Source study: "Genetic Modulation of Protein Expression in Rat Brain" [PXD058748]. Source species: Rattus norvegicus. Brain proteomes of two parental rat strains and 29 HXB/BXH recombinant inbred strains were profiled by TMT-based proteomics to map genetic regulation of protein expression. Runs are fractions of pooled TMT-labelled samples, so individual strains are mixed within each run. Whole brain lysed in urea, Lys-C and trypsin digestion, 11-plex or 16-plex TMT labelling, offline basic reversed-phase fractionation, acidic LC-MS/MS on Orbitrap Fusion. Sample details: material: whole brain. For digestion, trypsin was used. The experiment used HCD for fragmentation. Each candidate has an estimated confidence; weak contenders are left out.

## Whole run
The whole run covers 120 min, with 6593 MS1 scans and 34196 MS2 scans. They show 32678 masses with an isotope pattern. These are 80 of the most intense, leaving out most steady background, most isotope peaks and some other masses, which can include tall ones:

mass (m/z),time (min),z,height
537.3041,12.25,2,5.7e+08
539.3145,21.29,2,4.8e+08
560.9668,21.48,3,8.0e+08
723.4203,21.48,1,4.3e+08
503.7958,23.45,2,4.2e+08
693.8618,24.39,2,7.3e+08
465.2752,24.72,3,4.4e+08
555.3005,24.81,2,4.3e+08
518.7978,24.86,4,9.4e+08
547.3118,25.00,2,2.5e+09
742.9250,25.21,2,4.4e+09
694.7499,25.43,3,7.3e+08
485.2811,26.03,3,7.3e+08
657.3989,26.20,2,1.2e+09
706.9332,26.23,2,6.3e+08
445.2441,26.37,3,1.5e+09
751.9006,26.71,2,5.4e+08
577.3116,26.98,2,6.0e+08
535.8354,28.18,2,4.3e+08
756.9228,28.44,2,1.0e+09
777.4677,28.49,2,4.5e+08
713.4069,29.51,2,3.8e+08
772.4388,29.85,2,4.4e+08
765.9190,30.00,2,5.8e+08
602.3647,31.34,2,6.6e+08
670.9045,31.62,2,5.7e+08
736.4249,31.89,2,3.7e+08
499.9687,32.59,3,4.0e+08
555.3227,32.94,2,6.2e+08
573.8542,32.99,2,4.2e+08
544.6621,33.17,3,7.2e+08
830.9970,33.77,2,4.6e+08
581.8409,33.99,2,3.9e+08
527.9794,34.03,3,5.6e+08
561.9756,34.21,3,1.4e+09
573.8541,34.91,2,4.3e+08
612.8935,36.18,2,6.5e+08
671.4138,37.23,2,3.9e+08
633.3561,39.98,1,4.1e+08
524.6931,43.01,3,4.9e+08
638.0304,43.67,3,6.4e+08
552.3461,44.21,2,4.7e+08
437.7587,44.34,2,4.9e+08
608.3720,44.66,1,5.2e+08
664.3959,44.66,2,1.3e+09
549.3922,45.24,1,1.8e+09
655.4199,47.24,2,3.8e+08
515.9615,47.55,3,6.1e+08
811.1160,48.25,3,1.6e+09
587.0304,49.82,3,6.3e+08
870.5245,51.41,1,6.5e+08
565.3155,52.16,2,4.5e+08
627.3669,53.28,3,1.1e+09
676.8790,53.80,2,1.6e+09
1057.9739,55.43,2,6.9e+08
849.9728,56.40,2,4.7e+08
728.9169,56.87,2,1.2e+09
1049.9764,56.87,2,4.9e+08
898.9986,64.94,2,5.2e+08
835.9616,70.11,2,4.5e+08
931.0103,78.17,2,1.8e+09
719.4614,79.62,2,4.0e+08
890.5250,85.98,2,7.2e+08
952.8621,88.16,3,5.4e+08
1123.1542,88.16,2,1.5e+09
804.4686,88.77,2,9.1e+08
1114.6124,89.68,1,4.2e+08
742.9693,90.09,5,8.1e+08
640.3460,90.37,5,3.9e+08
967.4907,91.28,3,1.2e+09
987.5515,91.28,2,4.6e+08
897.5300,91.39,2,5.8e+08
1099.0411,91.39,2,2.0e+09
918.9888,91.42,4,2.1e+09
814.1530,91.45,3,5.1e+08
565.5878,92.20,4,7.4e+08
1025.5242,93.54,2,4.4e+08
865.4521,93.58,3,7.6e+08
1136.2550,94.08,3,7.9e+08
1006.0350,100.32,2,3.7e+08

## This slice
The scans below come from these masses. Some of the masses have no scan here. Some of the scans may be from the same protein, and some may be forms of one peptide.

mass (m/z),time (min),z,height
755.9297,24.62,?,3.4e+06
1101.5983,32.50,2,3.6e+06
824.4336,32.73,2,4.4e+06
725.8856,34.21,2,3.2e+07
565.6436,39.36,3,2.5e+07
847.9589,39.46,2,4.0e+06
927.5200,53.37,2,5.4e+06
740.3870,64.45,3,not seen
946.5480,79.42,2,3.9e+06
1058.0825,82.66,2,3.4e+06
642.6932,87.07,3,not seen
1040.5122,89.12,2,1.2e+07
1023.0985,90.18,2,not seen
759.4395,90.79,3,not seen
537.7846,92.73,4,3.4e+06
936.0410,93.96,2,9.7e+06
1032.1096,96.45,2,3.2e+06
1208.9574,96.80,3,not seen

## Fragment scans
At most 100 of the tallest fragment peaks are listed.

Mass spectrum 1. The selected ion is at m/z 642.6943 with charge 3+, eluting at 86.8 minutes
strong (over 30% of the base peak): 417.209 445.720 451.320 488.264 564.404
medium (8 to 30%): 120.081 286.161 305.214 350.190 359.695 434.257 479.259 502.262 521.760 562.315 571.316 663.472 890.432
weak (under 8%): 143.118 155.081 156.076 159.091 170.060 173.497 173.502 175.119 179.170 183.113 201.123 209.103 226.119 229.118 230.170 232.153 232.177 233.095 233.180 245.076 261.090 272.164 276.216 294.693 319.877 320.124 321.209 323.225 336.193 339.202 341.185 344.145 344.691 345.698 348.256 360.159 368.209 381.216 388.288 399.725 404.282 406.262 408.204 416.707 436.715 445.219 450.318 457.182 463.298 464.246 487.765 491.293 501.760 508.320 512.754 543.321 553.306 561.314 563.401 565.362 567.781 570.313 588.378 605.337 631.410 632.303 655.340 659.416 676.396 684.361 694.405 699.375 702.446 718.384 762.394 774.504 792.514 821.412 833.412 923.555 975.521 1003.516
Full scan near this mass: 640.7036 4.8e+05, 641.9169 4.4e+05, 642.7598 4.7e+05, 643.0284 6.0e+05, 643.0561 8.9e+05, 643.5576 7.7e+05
Fragment ions:
  451.320 y1
  564.404 y2
  663.472 y3
  792.514 y4
  923.555 y5
  434.257 b1
  571.316 b2
  286.161 b2^2
  718.384 b3
  359.695 b3^2
  833.412 b4
  417.209 b4^2
  890.432 b5
  445.720 b5^2
  1003.516 b6
  502.262 b6^2
  567.781 b7^2
  632.303 b8^2
  774.504 y4-H2O
  553.306 b2-H2O
  408.204 b4-H2O^2
  436.715 b5-H2O^2
  406.262 a1
  543.321 a2
  975.521 a6
  201.123 internal EV-CO
  229.118 internal EV
  233.095 internal ME-CO
  261.090 internal ME
  320.124 internal FDG
  360.159 internal MEV
  457.182 internal HFDG
  120.081 imm. F
  305.214 whole tag
Sequence: [+304.2071]-EHFDGIMEVLK[+304.2071]
P(correct): 99%
From: AarF domain containing kinase 5 (Adck5, G3V9I7)

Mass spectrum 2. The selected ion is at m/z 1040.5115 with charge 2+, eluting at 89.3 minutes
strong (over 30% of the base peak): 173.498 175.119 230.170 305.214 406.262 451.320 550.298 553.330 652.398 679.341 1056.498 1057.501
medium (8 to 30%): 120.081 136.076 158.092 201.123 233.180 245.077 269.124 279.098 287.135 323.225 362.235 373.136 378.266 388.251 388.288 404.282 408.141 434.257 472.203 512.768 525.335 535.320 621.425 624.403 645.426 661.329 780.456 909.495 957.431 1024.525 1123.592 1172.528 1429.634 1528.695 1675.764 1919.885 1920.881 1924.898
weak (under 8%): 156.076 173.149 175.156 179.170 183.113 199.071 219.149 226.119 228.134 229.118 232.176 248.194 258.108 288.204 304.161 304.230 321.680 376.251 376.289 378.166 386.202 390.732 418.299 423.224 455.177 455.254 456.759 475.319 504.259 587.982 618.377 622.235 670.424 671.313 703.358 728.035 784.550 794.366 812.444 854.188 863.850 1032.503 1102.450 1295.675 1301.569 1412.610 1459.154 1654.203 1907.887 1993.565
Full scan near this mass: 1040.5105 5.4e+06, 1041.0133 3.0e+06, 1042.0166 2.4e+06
Fragment ions:
  175.119 y1
  304.161 y2
  550.298 y4
  679.341 y5
  794.366 y6
  957.431 y7
  1056.498 y8
  406.262 b1
  553.330 b2
  652.398 b3
  780.456 b4
  909.495 b5
  1024.525 b6
  1123.592 b7
  158.092 y1-NH3
  287.135 y2-NH3
  386.202 y3-NH3
  661.329 y5-H2O
  535.320 b2-H2O
  378.266 a1
  525.335 a2
  624.403 a3
  201.123 internal VE-CO
  228.134 internal VQ
  229.118 internal VE
  245.077 internal ED
  258.108 internal QE
  279.098 internal YD
  373.136 internal QED
  378.166 internal DVY
  408.141 internal YDE
  472.203 internal VQED
  120.081 imm. F
  136.076 imm. Y
  305.214 whole tag
  1057.501 y8 isotope
Sequence: [+304.2071]-TFVQEDVYDEFVER
P(correct): 99%
From: Aldehyde dehydrogenase, mitochondrial (Aldh2, P11884)

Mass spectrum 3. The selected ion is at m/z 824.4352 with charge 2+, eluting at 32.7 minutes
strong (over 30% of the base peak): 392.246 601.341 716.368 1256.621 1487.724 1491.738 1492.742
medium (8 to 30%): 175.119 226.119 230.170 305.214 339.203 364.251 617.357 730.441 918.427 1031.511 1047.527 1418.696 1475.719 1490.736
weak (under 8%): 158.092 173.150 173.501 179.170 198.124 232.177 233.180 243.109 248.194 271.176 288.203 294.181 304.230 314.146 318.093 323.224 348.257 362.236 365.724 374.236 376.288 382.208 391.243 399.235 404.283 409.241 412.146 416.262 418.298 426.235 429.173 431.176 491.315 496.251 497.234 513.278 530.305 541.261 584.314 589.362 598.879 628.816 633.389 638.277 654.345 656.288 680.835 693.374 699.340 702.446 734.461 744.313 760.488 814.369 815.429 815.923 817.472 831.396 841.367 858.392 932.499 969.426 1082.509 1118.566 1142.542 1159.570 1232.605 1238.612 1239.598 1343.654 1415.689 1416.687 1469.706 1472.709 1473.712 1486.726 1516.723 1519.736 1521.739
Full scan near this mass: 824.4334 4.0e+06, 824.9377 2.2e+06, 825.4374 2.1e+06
Fragment ions:
  175.119 y1
  288.203 y2
  416.262 y3
  530.305 y4
  601.341 y5
  716.368 y6
  831.396 y7
  918.427 y8
  1031.511 y9
  1159.570 y10
  1256.621 y11
  628.816 y11^2
  392.246 b1
  617.357 b3
  730.441 b4
  817.472 b5
  932.499 b6
  1047.527 b7
  1118.566 b8
  1232.605 b9
  158.092 y1-NH3
  271.176 y2-NH3
  399.235 y3-NH3
  513.278 y4-NH3
  584.314 y5-NH3
  699.340 y6-NH3
  814.369 y7-NH3
  1142.542 y10-NH3
  1238.612 y11-H2O
  1239.598 y11-NH3
  364.251 a1
  589.362 a3
  702.446 a4
  815.429 prec-H2O^2
  815.923 prec-NH3^2
  198.124 internal PQ-CO
  226.119 internal PQ
  243.109 internal NQ
  314.146 internal ANQ
  318.093 internal SDD
  339.203 internal PQL
  426.235 internal PQLS
  429.173 internal DANQ
  431.176 internal LSDD
  541.261 internal PQLSD
  656.288 internal PQLSDD
  305.214 whole tag
Sequence: [+304.2071]-SPQLSDDANQLR
P(correct): 99%
From: Paralemmin A kinase anchor protein (Pakap, A0A8I6A5A3)

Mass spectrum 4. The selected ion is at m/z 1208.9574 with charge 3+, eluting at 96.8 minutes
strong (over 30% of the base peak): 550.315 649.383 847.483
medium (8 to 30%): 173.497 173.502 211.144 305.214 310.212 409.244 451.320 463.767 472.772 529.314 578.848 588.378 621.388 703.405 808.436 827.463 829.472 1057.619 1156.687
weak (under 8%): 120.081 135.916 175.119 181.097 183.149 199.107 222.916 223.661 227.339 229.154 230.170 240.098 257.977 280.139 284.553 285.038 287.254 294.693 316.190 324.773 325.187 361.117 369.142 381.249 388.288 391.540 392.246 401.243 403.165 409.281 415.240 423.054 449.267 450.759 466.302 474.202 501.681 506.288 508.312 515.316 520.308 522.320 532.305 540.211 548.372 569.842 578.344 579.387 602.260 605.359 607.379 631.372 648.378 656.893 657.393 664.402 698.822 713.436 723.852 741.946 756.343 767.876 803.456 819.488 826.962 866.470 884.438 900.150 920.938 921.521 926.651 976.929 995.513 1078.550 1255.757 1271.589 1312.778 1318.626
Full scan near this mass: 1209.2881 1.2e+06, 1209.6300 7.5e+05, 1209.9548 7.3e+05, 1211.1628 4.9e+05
Fragment ions:
  451.320 y1
  588.378 y2
  294.693 y2^2
  703.405 y3
  866.470 y4
  995.513 y5
  1271.589 y7
  920.938 y12^2
  392.246 b1
  449.267 b2
  550.315 b3
  649.383 b4
  847.483 b6
  1057.619 b8
  1156.687 b9
  1255.757 b10
  1312.778 b11
  1078.550 y6-CH4SO
  532.305 b3-H2O
  631.372 b4-H2O
  829.472 b6-H2O
  522.320 a3
  621.388 a4
  819.488 a6
  181.097 internal PT-H2O
  183.149 internal PL-CO
  199.107 internal PT
  211.144 internal PL
  310.212 internal PLV
  361.117 internal AC[+57.0215]E
  403.165 internal C[+57.0215]EL
  409.244 internal PTPL
  409.281 internal PLVV
  466.302 internal PLVVG
  474.202 internal AC[+57.0215]EL
  508.312 internal PTPLV
  579.387 internal PLVVGL
  607.379 internal PTPLVV
  305.214 whole tag
Sequence: [+304.2071]-SGTVPTPLVVGLGAAC[+57.0215]ELAQQEM[+15.9949]EYDHK[+304.2071]
P(correct): 99%
From: Cysteine desulfurase (Nfs1, Q99P39)

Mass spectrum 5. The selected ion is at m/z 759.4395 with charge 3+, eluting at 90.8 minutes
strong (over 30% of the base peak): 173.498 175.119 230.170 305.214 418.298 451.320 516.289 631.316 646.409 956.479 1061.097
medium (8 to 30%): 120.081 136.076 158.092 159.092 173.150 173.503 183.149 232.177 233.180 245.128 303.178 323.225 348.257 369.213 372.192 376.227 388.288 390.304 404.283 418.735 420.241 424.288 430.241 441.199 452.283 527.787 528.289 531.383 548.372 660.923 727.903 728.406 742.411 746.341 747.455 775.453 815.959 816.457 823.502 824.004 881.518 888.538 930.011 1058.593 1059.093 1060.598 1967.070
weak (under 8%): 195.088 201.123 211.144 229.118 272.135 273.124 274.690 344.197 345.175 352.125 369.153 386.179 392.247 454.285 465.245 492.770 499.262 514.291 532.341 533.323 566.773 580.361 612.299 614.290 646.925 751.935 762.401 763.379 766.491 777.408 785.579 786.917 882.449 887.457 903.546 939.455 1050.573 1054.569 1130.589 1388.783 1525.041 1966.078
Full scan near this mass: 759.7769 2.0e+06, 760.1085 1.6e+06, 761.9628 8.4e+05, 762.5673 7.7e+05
Fragment ions:
  175.119 y1
  516.289 y4
  631.316 y5
  746.341 y6
  956.479 y8
  1388.783 y9
  815.959 y11^2
  930.011 y13^2
  418.298 b1
  531.383 b2
  646.409 b3
  775.453 b4
  888.538 b5
  660.923 b6^2
  823.502 b9^2
  158.092 y1-NH3
  272.135 y2-NH3
  386.179 y3-NH3
  499.262 y4-NH3
  614.290 y5-NH3
  939.455 y8-NH3
  390.304 a1
  747.455 a4
  441.199 internal PLDD
  305.214 whole tag
  816.457 y11^2 isotope
  824.004 b9^2 isotope
Sequence: [+304.2071]-ILDEIK[+304.2071]PLDDLNNR
P(correct): 99%
From: Sodium channel protein type 1 subunit alpha (Scn1a, P04774)

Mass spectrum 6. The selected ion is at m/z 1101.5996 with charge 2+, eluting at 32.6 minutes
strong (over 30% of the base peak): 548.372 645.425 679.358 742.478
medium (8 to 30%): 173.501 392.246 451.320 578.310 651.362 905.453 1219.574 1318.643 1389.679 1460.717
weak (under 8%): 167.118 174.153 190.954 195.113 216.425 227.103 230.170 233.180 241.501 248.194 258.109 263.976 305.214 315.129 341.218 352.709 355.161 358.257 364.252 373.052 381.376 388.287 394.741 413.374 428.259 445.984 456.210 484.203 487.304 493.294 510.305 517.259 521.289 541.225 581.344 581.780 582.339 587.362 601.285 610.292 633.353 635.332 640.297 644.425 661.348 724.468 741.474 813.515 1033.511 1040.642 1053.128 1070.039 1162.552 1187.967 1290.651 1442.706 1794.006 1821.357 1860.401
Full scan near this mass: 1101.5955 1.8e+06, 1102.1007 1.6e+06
Fragment ions:
  451.320 y1
  548.372 y2
  645.425 y3
  742.478 y4
  813.515 y5
  1040.642 y8
  392.246 b1
  521.289 b2
  578.310 b3
  679.358 b4
  905.453 b6
  1033.511 b7
  1162.552 b8
  1219.574 b9
  1318.643 b10
  1389.679 b11
  1460.717 b12
  724.468 y4-H2O
  661.348 b4-H2O
  1442.706 b12-H2O
  364.252 a1
  493.294 a2
  651.362 a4
  1290.651 a10
  167.118 internal PP-CO
  195.113 internal PP
  227.103 internal PE
  258.109 internal EQ
  315.129 internal QEG
  355.161 internal PEQ
  456.210 internal TPEQ
  484.203 internal PEQE
  541.225 internal PEQEG
  640.297 internal PEQEGV
  305.214 whole tag
Sequence: [+304.2071]-SEGTPEQEGVAAPPPK[+304.2071]
P(correct): 99%
From: Phosphatidylinositol 3,4,5-trisphosphate 5-phosphatase 2 (Inppl1, Q9WVR3)

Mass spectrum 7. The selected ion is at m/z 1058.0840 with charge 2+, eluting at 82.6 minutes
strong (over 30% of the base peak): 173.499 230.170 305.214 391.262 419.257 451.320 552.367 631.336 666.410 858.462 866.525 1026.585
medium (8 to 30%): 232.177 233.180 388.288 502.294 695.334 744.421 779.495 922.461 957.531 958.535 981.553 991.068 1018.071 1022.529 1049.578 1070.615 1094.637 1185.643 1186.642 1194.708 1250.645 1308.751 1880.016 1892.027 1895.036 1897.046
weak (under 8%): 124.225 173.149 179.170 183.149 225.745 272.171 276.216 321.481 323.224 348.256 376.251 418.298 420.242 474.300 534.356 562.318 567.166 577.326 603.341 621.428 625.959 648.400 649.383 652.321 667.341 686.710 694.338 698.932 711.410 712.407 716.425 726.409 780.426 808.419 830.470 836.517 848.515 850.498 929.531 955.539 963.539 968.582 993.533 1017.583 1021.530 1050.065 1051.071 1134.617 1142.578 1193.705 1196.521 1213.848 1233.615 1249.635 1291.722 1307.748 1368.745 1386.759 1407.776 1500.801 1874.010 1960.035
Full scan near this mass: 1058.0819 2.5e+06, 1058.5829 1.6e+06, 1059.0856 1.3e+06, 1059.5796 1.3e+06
Fragment ions:
  451.320 y1
  552.367 y2
  666.410 y3
  779.495 y4
  866.525 y5
  981.553 y6
  1094.637 y7
  1193.705 y8
  1307.748 y9
  419.257 b1
  695.334 b3
  808.419 b4
  922.461 b5
  1021.530 b6
  1134.617 b7
  1249.635 b8
  534.356 y2-H2O
  648.400 y3-H2O
  649.383 y3-NH3
  848.515 y5-H2O
  963.539 y6-H2O
  502.294 b2-CH4SO
  631.336 b3-CH4SO
  744.421 b4-CH4SO
  858.462 b5-CH4SO
  957.531 b6-CH4SO
  1070.615 b7-CH4SO
  1185.643 b8-CH4SO
  391.262 a1
  667.341 a3
  780.426 a4
  993.533 a6
  1049.578 prec-NH3^2
  305.214 whole tag
  958.535 b6-CH4SO isotope
  1022.529 b6 isotope
  1186.642 b8-CH4SO isotope
  1250.645 b8 isotope
Sequence: [+304.2071]-NM[+15.9949]ELNVLDSLNTK[+304.2071]
P(correct): 99%
From: AP-3 complex subunit delta-1 (Ap3d1, F7F0K5)

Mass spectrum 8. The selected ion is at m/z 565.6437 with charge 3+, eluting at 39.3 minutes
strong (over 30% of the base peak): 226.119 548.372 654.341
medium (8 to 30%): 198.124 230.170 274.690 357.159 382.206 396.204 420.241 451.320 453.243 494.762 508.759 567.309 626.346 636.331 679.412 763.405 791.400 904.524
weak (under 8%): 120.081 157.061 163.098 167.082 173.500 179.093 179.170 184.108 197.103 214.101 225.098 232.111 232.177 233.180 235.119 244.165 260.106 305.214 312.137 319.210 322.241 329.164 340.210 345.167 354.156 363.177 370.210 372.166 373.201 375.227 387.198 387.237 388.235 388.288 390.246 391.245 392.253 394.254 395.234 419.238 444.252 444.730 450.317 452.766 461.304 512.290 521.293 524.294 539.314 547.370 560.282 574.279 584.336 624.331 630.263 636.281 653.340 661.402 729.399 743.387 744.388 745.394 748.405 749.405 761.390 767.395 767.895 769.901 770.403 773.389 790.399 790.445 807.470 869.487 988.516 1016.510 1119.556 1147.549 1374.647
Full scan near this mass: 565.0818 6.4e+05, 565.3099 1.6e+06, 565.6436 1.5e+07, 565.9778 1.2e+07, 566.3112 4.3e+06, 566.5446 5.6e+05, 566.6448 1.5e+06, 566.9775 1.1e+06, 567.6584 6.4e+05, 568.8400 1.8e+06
Fragment ions:
  451.320 y1
  548.372 y2
  274.690 y2^2
  679.412 y3
  340.210 y3^2
  807.470 y4
  904.524 y5
  452.766 y5^2
  521.293 y6^2
  420.241 b1
  567.309 b2
  654.341 b3
  791.400 b4
  396.204 b4^2
  444.730 b5^2
  1016.510 b6
  508.759 b6^2
  1147.549 b7
  574.279 b7^2
  661.402 y3-H2O
  790.445 y4-NH3
  444.252 y5-NH3^2
  636.331 b3-H2O
  773.389 b4-H2O
  387.198 b4-H2O^2
  539.314 a2
  626.346 a3
  763.405 a4
  988.516 a6
  1119.556 a7
  197.103 internal SH-CO
  198.124 internal PQ-CO
  225.098 internal SH
  226.119 internal PQ
  232.111 internal QM-CO
  235.119 internal HP
  260.106 internal QM
  354.156 internal FSH-H2O
  357.159 internal PQM
  363.177 internal HPQ
  372.166 internal FSH
  120.081 imm. F
  305.214 whole tag
Sequence: [+304.2071]-DFSHPQMPK[+304.2071]
P(correct): 99%
From: T-complex protein 1 subunit epsilon (Cct5, Q68FQ0)

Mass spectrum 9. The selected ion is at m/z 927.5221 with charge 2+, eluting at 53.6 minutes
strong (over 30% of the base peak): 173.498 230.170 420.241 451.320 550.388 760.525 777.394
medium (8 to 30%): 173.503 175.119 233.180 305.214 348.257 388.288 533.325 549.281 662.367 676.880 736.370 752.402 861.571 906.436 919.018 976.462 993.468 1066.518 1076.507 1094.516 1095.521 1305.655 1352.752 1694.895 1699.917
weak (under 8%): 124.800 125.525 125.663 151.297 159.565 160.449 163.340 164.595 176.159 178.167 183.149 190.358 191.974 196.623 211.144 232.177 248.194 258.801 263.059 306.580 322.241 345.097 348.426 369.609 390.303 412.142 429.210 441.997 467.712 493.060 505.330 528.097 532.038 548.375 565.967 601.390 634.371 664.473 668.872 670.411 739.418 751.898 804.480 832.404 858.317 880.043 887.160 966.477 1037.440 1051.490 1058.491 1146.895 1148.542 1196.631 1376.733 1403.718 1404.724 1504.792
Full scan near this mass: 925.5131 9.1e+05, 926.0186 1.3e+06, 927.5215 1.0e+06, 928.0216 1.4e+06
Fragment ions:
  451.320 y1
  550.388 y2
  760.525 y4
  861.571 y5
  420.241 b1
  533.325 b2
  662.367 b3
  777.394 b4
  906.436 b5
  993.468 b6
  1094.516 b7
  1403.718 b10
  1076.507 b7-H2O
  505.330 a2
  634.371 a3
  1066.518 a7
  305.214 whole tag
  1404.724 b10 isotope
Sequence: [+304.2071]-DLEDESTPIVK[+304.2071]
P(correct): 99%
From: Endoplasmic reticulum transmembrane helix translocase (Atp13a1, A6KAB6)

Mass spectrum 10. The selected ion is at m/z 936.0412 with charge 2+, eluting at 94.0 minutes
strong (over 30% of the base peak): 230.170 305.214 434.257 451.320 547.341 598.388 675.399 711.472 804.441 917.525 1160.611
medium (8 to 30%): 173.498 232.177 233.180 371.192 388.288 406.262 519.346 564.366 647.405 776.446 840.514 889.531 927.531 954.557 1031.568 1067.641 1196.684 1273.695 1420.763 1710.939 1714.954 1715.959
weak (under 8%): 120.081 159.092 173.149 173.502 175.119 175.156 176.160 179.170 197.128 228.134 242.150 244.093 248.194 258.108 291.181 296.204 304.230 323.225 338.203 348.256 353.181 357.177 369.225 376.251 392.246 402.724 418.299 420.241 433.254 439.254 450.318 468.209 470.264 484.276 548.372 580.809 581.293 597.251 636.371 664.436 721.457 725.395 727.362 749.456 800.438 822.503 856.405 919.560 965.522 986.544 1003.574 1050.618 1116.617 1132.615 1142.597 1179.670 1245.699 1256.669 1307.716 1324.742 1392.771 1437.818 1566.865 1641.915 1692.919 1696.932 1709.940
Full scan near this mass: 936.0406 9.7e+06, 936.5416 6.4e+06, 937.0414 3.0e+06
Fragment ions:
  451.320 y1
  598.388 y2
  711.472 y3
  840.514 y4
  954.557 y5
  1067.641 y6
  1196.684 y7
  1324.742 y8
  1437.818 y9
  434.257 b1
  547.341 b2
  675.399 b3
  804.441 b4
  917.525 b5
  1031.568 b6
  1160.611 b7
  1273.695 b8
  1420.763 b9
  822.503 y4-H2O
  1050.618 y6-NH3
  1307.716 y8-NH3
  1142.597 b7-H2O
  1256.669 b8-NH3
  406.262 a1
  519.346 a2
  647.405 a3
  776.446 a4
  889.531 a5
  1003.574 a6
  1132.615 a7
  1245.699 a8
  1392.771 a9
  927.531 prec-NH3^2
  228.134 internal LN
  242.150 internal LQ
  244.093 internal NE
  258.108 internal QE
  353.181 internal LQE-H2O
  357.177 internal ELN
  371.192 internal LQE
  470.264 internal LNEL
  484.276 internal LQEL
  120.081 imm. F
  305.214 whole tag
Sequence: [+304.2071]-ELQELNELFK[+304.2071]
P(correct): 99%
From: Zinc finger CCCH domain-containing protein 15 (Zc3h15, Q6U6G5)

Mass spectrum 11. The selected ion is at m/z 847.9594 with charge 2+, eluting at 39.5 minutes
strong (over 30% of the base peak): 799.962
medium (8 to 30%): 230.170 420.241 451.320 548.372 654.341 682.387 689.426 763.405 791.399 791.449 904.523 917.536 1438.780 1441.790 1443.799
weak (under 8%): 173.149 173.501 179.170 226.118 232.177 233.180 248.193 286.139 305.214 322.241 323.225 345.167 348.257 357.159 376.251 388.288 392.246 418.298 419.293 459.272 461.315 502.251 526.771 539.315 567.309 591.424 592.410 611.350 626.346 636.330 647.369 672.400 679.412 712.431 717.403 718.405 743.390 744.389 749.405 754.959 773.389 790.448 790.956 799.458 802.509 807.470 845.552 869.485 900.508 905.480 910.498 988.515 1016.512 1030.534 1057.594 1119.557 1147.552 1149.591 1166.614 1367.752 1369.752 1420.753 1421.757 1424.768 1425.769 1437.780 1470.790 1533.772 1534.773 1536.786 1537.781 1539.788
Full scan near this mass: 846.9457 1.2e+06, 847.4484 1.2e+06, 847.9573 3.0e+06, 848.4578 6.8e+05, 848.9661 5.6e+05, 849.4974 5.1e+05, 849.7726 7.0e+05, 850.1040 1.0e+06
The same neutral mass as scan 8, at another charge and at about the same time. The peaks in common include that scan's b4, b6, b7, y1, y2, y3, y4 and y5.
Fragment ions:
  451.320 y1
  548.372 y2
  679.412 y3
  807.470 y4
  904.523 y5
  420.241 b1
  567.309 b2
  654.341 b3
  791.399 b4
  1016.512 b6
  1147.552 b7
  790.448 y4-NH3
  636.330 b3-H2O
  773.389 b4-H2O
  392.246 a1
  539.315 a2
  626.346 a3
  763.405 a4
  988.515 a6
  1119.557 a7
  357.159 internal PQM
  305.214 whole tag
Sequence: [+304.2071]-DFSHPQMPK[+304.2071]
P(correct): 99%
From: T-complex protein 1 subunit epsilon (Cct5, Q68FQ0)

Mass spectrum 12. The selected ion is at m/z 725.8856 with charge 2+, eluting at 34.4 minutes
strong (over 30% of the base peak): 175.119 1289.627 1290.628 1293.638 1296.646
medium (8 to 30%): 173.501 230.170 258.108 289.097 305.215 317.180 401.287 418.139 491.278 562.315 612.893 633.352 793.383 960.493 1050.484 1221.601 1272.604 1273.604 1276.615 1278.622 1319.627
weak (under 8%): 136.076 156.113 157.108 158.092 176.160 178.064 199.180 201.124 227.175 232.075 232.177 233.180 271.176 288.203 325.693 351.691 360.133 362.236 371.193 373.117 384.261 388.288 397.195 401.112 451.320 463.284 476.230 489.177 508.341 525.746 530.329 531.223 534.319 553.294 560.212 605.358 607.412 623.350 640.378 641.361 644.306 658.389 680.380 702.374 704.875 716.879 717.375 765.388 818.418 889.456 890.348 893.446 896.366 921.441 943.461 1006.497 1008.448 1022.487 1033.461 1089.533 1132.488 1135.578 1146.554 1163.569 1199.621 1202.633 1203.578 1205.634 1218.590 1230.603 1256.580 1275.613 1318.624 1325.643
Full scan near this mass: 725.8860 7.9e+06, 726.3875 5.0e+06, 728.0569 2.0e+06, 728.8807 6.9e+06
Fragment ions:
  175.119 y1
  288.203 y2
  401.287 y3
  530.329 y4
  658.389 y5
  818.418 y6
  889.456 y7
  960.493 y8
  1089.533 y9
  362.236 b1
  491.278 b2
  562.315 b3
  633.352 b4
  793.383 b5
  921.441 b6
  1050.484 b7
  1163.569 b8
  157.108 y1-H2O
  158.092 y1-NH3
  271.176 y2-NH3
  384.261 y3-NH3
  640.378 y5-H2O
  641.361 y5-NH3
  943.461 y8-NH3
  1033.461 b7-NH3
  463.284 a2
  534.319 a3
  605.358 a4
  765.388 a5
  893.446 a6
  1022.487 a7
  1135.578 a8
  716.879 prec-H2O^2
  717.375 prec-NH3^2
  360.133 internal AC[+57.0215]Q
  371.193 internal QEL
  418.139 internal C[+57.0215]QE
  489.177 internal AC[+57.0215]QE
  531.223 internal C[+57.0215]QEL
  305.215 whole tag
Sequence: [+304.2071]-GEAAC[+57.0215]QELLR
P(correct): 99%
From: Nucleolar protein 3 (Nol3, Q62881)

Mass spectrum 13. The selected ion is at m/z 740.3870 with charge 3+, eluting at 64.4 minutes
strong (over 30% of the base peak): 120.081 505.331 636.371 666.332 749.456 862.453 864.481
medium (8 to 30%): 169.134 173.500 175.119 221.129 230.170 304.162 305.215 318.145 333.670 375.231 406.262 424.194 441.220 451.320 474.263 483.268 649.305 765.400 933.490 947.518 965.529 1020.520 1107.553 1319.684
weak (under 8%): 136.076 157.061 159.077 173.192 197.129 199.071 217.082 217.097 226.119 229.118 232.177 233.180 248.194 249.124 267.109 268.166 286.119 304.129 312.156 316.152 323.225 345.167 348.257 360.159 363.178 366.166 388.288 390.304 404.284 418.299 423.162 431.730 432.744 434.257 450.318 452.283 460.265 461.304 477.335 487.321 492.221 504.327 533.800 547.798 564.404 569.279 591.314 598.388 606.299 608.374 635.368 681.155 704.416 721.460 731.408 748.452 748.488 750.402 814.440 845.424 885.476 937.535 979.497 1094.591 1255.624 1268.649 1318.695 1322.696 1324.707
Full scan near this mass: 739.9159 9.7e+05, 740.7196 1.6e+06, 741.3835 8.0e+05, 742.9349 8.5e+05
Fragment ions:
  175.119 y1
  304.162 y2
  441.220 y3
  569.279 y4
  666.332 y5
  333.670 y5^2
  765.400 y6
  862.453 y7
  431.730 y7^2
  933.490 y8
  1020.520 y9
  1107.553 y10
  406.262 b1
  505.331 b2
  636.371 b3
  749.456 b4
  864.481 b5
  965.529 b6
  424.194 y3-NH3
  649.305 y5-NH3
  845.424 y7-NH3
  487.321 b2-H2O
  947.518 b6-H2O
  1094.591 b7-H2O
  1268.649 b9-H2O
  477.335 a2
  608.374 a3
  721.460 a4
  937.535 a6
  159.077 internal SA
  169.134 internal PV-CO
  197.129 internal PV
  199.071 internal DT-H2O
  217.082 internal DT
  221.129 internal TF-CO
  226.119 internal PQ
  229.118 internal LD
  249.124 internal TF
  267.109 internal HE
  268.166 internal APV
  360.159 internal MLD
  363.178 internal PQH
  492.221 internal PQHE
  120.081 imm. F
  305.215 whole tag
Sequence: [+304.2071]-TVMLDTFSSAPVPQHER
P(correct): 99%
From: Reelin (Reln, P58751)

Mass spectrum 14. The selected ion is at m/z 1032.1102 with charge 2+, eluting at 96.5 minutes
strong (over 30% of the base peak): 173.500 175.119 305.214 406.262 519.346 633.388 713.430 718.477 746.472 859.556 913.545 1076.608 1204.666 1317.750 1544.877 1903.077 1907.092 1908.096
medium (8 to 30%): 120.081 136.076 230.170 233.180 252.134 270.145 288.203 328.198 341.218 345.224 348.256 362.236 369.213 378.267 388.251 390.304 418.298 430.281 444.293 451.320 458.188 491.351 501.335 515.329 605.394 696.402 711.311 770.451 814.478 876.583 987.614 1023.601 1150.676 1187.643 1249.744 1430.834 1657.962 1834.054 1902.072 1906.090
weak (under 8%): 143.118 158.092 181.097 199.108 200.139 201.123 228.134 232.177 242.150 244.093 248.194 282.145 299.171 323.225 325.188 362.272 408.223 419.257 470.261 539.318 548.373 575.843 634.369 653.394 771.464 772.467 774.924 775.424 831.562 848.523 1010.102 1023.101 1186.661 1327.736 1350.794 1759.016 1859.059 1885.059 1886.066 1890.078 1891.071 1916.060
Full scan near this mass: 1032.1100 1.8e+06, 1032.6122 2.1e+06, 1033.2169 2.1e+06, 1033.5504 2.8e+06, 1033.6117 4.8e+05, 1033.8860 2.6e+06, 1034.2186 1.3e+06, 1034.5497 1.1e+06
Fragment ions:
  175.119 y1
  288.203 y2
  345.224 y3
  444.293 y4
  515.329 y5
  713.430 y7
  814.478 y8
  913.545 y9
  1076.608 y10
  1204.666 y11
  1317.750 y12
  1430.834 y13
  1544.877 y14
  1657.962 y15
  406.262 b1
  519.346 b2
  633.388 b3
  746.472 b4
  859.556 b5
  987.614 b6
  1150.676 b7
  1249.744 b8
  1350.794 b9
  158.092 y1-NH3
  328.198 y3-NH3
  696.402 y7-NH3
  1186.661 y11-H2O
  1187.643 y11-NH3
  501.335 b2-H2O
  378.267 a1
  491.351 a2
  605.394 a3
  718.477 a4
  831.562 a5
  1023.101 prec-H2O^2
  1023.601 prec-NH3^2
  181.097 internal TP-H2O
  199.108 internal TP
  200.139 internal IN-CO
  201.123 internal VT
  228.134 internal IN
  242.150 internal LQ
  252.134 internal PTA-H2O
  270.145 internal PTA
  341.218 internal INI
  369.213 internal PTAV
  539.318 internal PTAVGI
  136.076 imm. Y
  305.214 whole tag
Sequence: [+304.2071]-TINILQYVTPTAVGIR
P(correct): 99%
From: XK-related protein 6 (Xkr6, Q5GH57)

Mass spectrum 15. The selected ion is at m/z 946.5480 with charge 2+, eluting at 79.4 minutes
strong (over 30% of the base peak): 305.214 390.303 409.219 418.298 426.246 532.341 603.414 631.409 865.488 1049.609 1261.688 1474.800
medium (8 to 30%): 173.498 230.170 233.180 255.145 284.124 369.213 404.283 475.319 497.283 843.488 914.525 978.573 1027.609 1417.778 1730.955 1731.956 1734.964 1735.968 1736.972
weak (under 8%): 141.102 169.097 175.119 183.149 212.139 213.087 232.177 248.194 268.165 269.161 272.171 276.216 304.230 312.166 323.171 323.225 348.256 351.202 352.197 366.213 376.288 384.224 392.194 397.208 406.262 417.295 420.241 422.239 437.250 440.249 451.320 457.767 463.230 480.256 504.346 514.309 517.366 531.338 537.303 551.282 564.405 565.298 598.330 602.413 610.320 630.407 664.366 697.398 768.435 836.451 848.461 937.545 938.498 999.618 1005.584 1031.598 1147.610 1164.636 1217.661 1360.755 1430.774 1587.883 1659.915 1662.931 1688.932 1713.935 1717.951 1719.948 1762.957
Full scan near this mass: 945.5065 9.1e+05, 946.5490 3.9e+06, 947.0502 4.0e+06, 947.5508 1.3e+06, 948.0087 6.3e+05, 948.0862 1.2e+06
Fragment ions:
  175.119 y1
  272.171 y2
  426.246 y4
  497.283 y5
  598.330 y6
  697.398 y7
  768.435 y8
  865.488 y9
  978.573 y10
  1049.609 y11
  1164.636 y12
  1261.688 y13
  1360.755 y14
  1417.778 y15
  1474.800 y16
  418.298 b1
  475.319 b2
  532.341 b3
  631.409 b4
  843.488 b6
  914.525 b7
  1027.609 b8
  255.145 y2-NH3
  312.166 y3-NH3
  409.219 y4-NH3
  480.256 y5-NH3
  848.461 y9-NH3
  1031.598 y11-H2O
  1147.610 y12-NH3
  390.303 a1
  504.346 a3
  603.414 a4
  999.618 a8
  937.545 prec-H2O^2
  141.102 internal PA-CO
  169.097 internal PA
  213.087 internal PD
  268.165 internal PAV
  284.124 internal PDA
  323.171 internal APGP
  369.213 internal PAVT
  397.208 internal PDAL
  440.249 internal PAVTA
  537.303 internal PAVTAP
  565.298 internal PDALPA
  305.214 whole tag
Sequence: [+304.2071]-IGGVPDALPAVTAPGPR
P(correct): 99%
From: RCG53787 (Pdcd2l, A6JA87)

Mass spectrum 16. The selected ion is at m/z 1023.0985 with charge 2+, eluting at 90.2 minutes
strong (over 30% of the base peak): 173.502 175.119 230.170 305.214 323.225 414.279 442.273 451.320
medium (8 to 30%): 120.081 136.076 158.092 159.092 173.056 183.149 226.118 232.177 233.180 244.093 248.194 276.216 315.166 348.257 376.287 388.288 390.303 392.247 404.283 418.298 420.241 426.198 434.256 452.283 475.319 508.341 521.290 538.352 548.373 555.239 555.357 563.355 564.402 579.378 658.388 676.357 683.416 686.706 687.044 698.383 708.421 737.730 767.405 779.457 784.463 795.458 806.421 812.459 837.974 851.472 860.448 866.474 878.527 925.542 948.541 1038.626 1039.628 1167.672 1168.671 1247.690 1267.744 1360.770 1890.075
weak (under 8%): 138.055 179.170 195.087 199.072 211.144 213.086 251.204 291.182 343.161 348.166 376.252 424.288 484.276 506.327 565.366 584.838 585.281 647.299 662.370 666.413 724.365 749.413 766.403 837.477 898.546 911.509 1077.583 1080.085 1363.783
Fragment ions:
  451.320 y1
  579.378 y2
  708.421 y3
  779.457 y4
  878.527 y5
  442.273 b1
  555.357 b2
  683.416 b3
  812.459 b4
  925.542 b5
  1038.626 b6
  1167.672 b7
  414.279 a1
  784.463 a4
  484.276 internal LQEL
  305.214 whole tag
  1168.671 b7 isotope
Sequence: [+304.2071]-HLQELLEVAEQK[+304.2071]
P(correct): 99%
From: PTPRF interacting protein alpha 4 (Ppfia4, A0A8I5ZQL8)

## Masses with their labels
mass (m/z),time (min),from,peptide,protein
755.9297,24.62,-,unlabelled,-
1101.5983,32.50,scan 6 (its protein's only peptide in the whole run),[+304.2071]-SEGTPEQEGVAAPPPK[+304.2071],Inppl1 (rests on one peptide)
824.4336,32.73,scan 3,[+304.2071]-SPQLSDDANQLR,Pakap
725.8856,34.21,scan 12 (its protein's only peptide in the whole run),[+304.2071]-GEAAC[+57.0215]QELLR,Nol3 (rests on one peptide)
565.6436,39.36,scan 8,[+304.2071]-DFSHPQMPK[+304.2071],Cct5
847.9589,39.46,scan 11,[+304.2071]-DFSHPQMPK[+304.2071],Cct5
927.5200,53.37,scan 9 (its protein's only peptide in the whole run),[+304.2071]-DLEDESTPIVK[+304.2071],Atp13a1 (rests on one peptide)
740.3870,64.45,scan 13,[+304.2071]-TVMLDTFSSAPVPQHER,Reln
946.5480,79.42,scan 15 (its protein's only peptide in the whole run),[+304.2071]-IGGVPDALPAVTAPGPR,Pdcd2l (rests on one peptide)
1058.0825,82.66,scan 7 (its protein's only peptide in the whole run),[+304.2071]-NM[+15.9949]ELNVLDSLNTK[+304.2071],Ap3d1 (rests on one peptide)
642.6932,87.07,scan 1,[+304.2071]-EHFDGIMEVLK[+304.2071],Adck5
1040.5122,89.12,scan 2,[+304.2071]-TFVQEDVYDEFVER,Aldh2
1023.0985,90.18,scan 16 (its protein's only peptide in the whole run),[+304.2071]-HLQELLEVAEQK[+304.2071],Ppfia4 (rests on one peptide)
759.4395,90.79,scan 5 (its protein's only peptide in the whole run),[+304.2071]-ILDEIK[+304.2071]PLDDLNNR,Scn1a (rests on one peptide)
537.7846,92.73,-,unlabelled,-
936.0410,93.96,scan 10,[+304.2071]-ELQELNELFK[+304.2071],Zc3h15
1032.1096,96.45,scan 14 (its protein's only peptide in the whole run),[+304.2071]-TINILQYVTPTAVGIR,Xkr6 (rests on one peptide)
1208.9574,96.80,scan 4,[+304.2071]-SGTVPTPLVVGLGAAC[+57.0215]ELAQQEM[+15.9949]EYDHK[+304.2071],Nfs1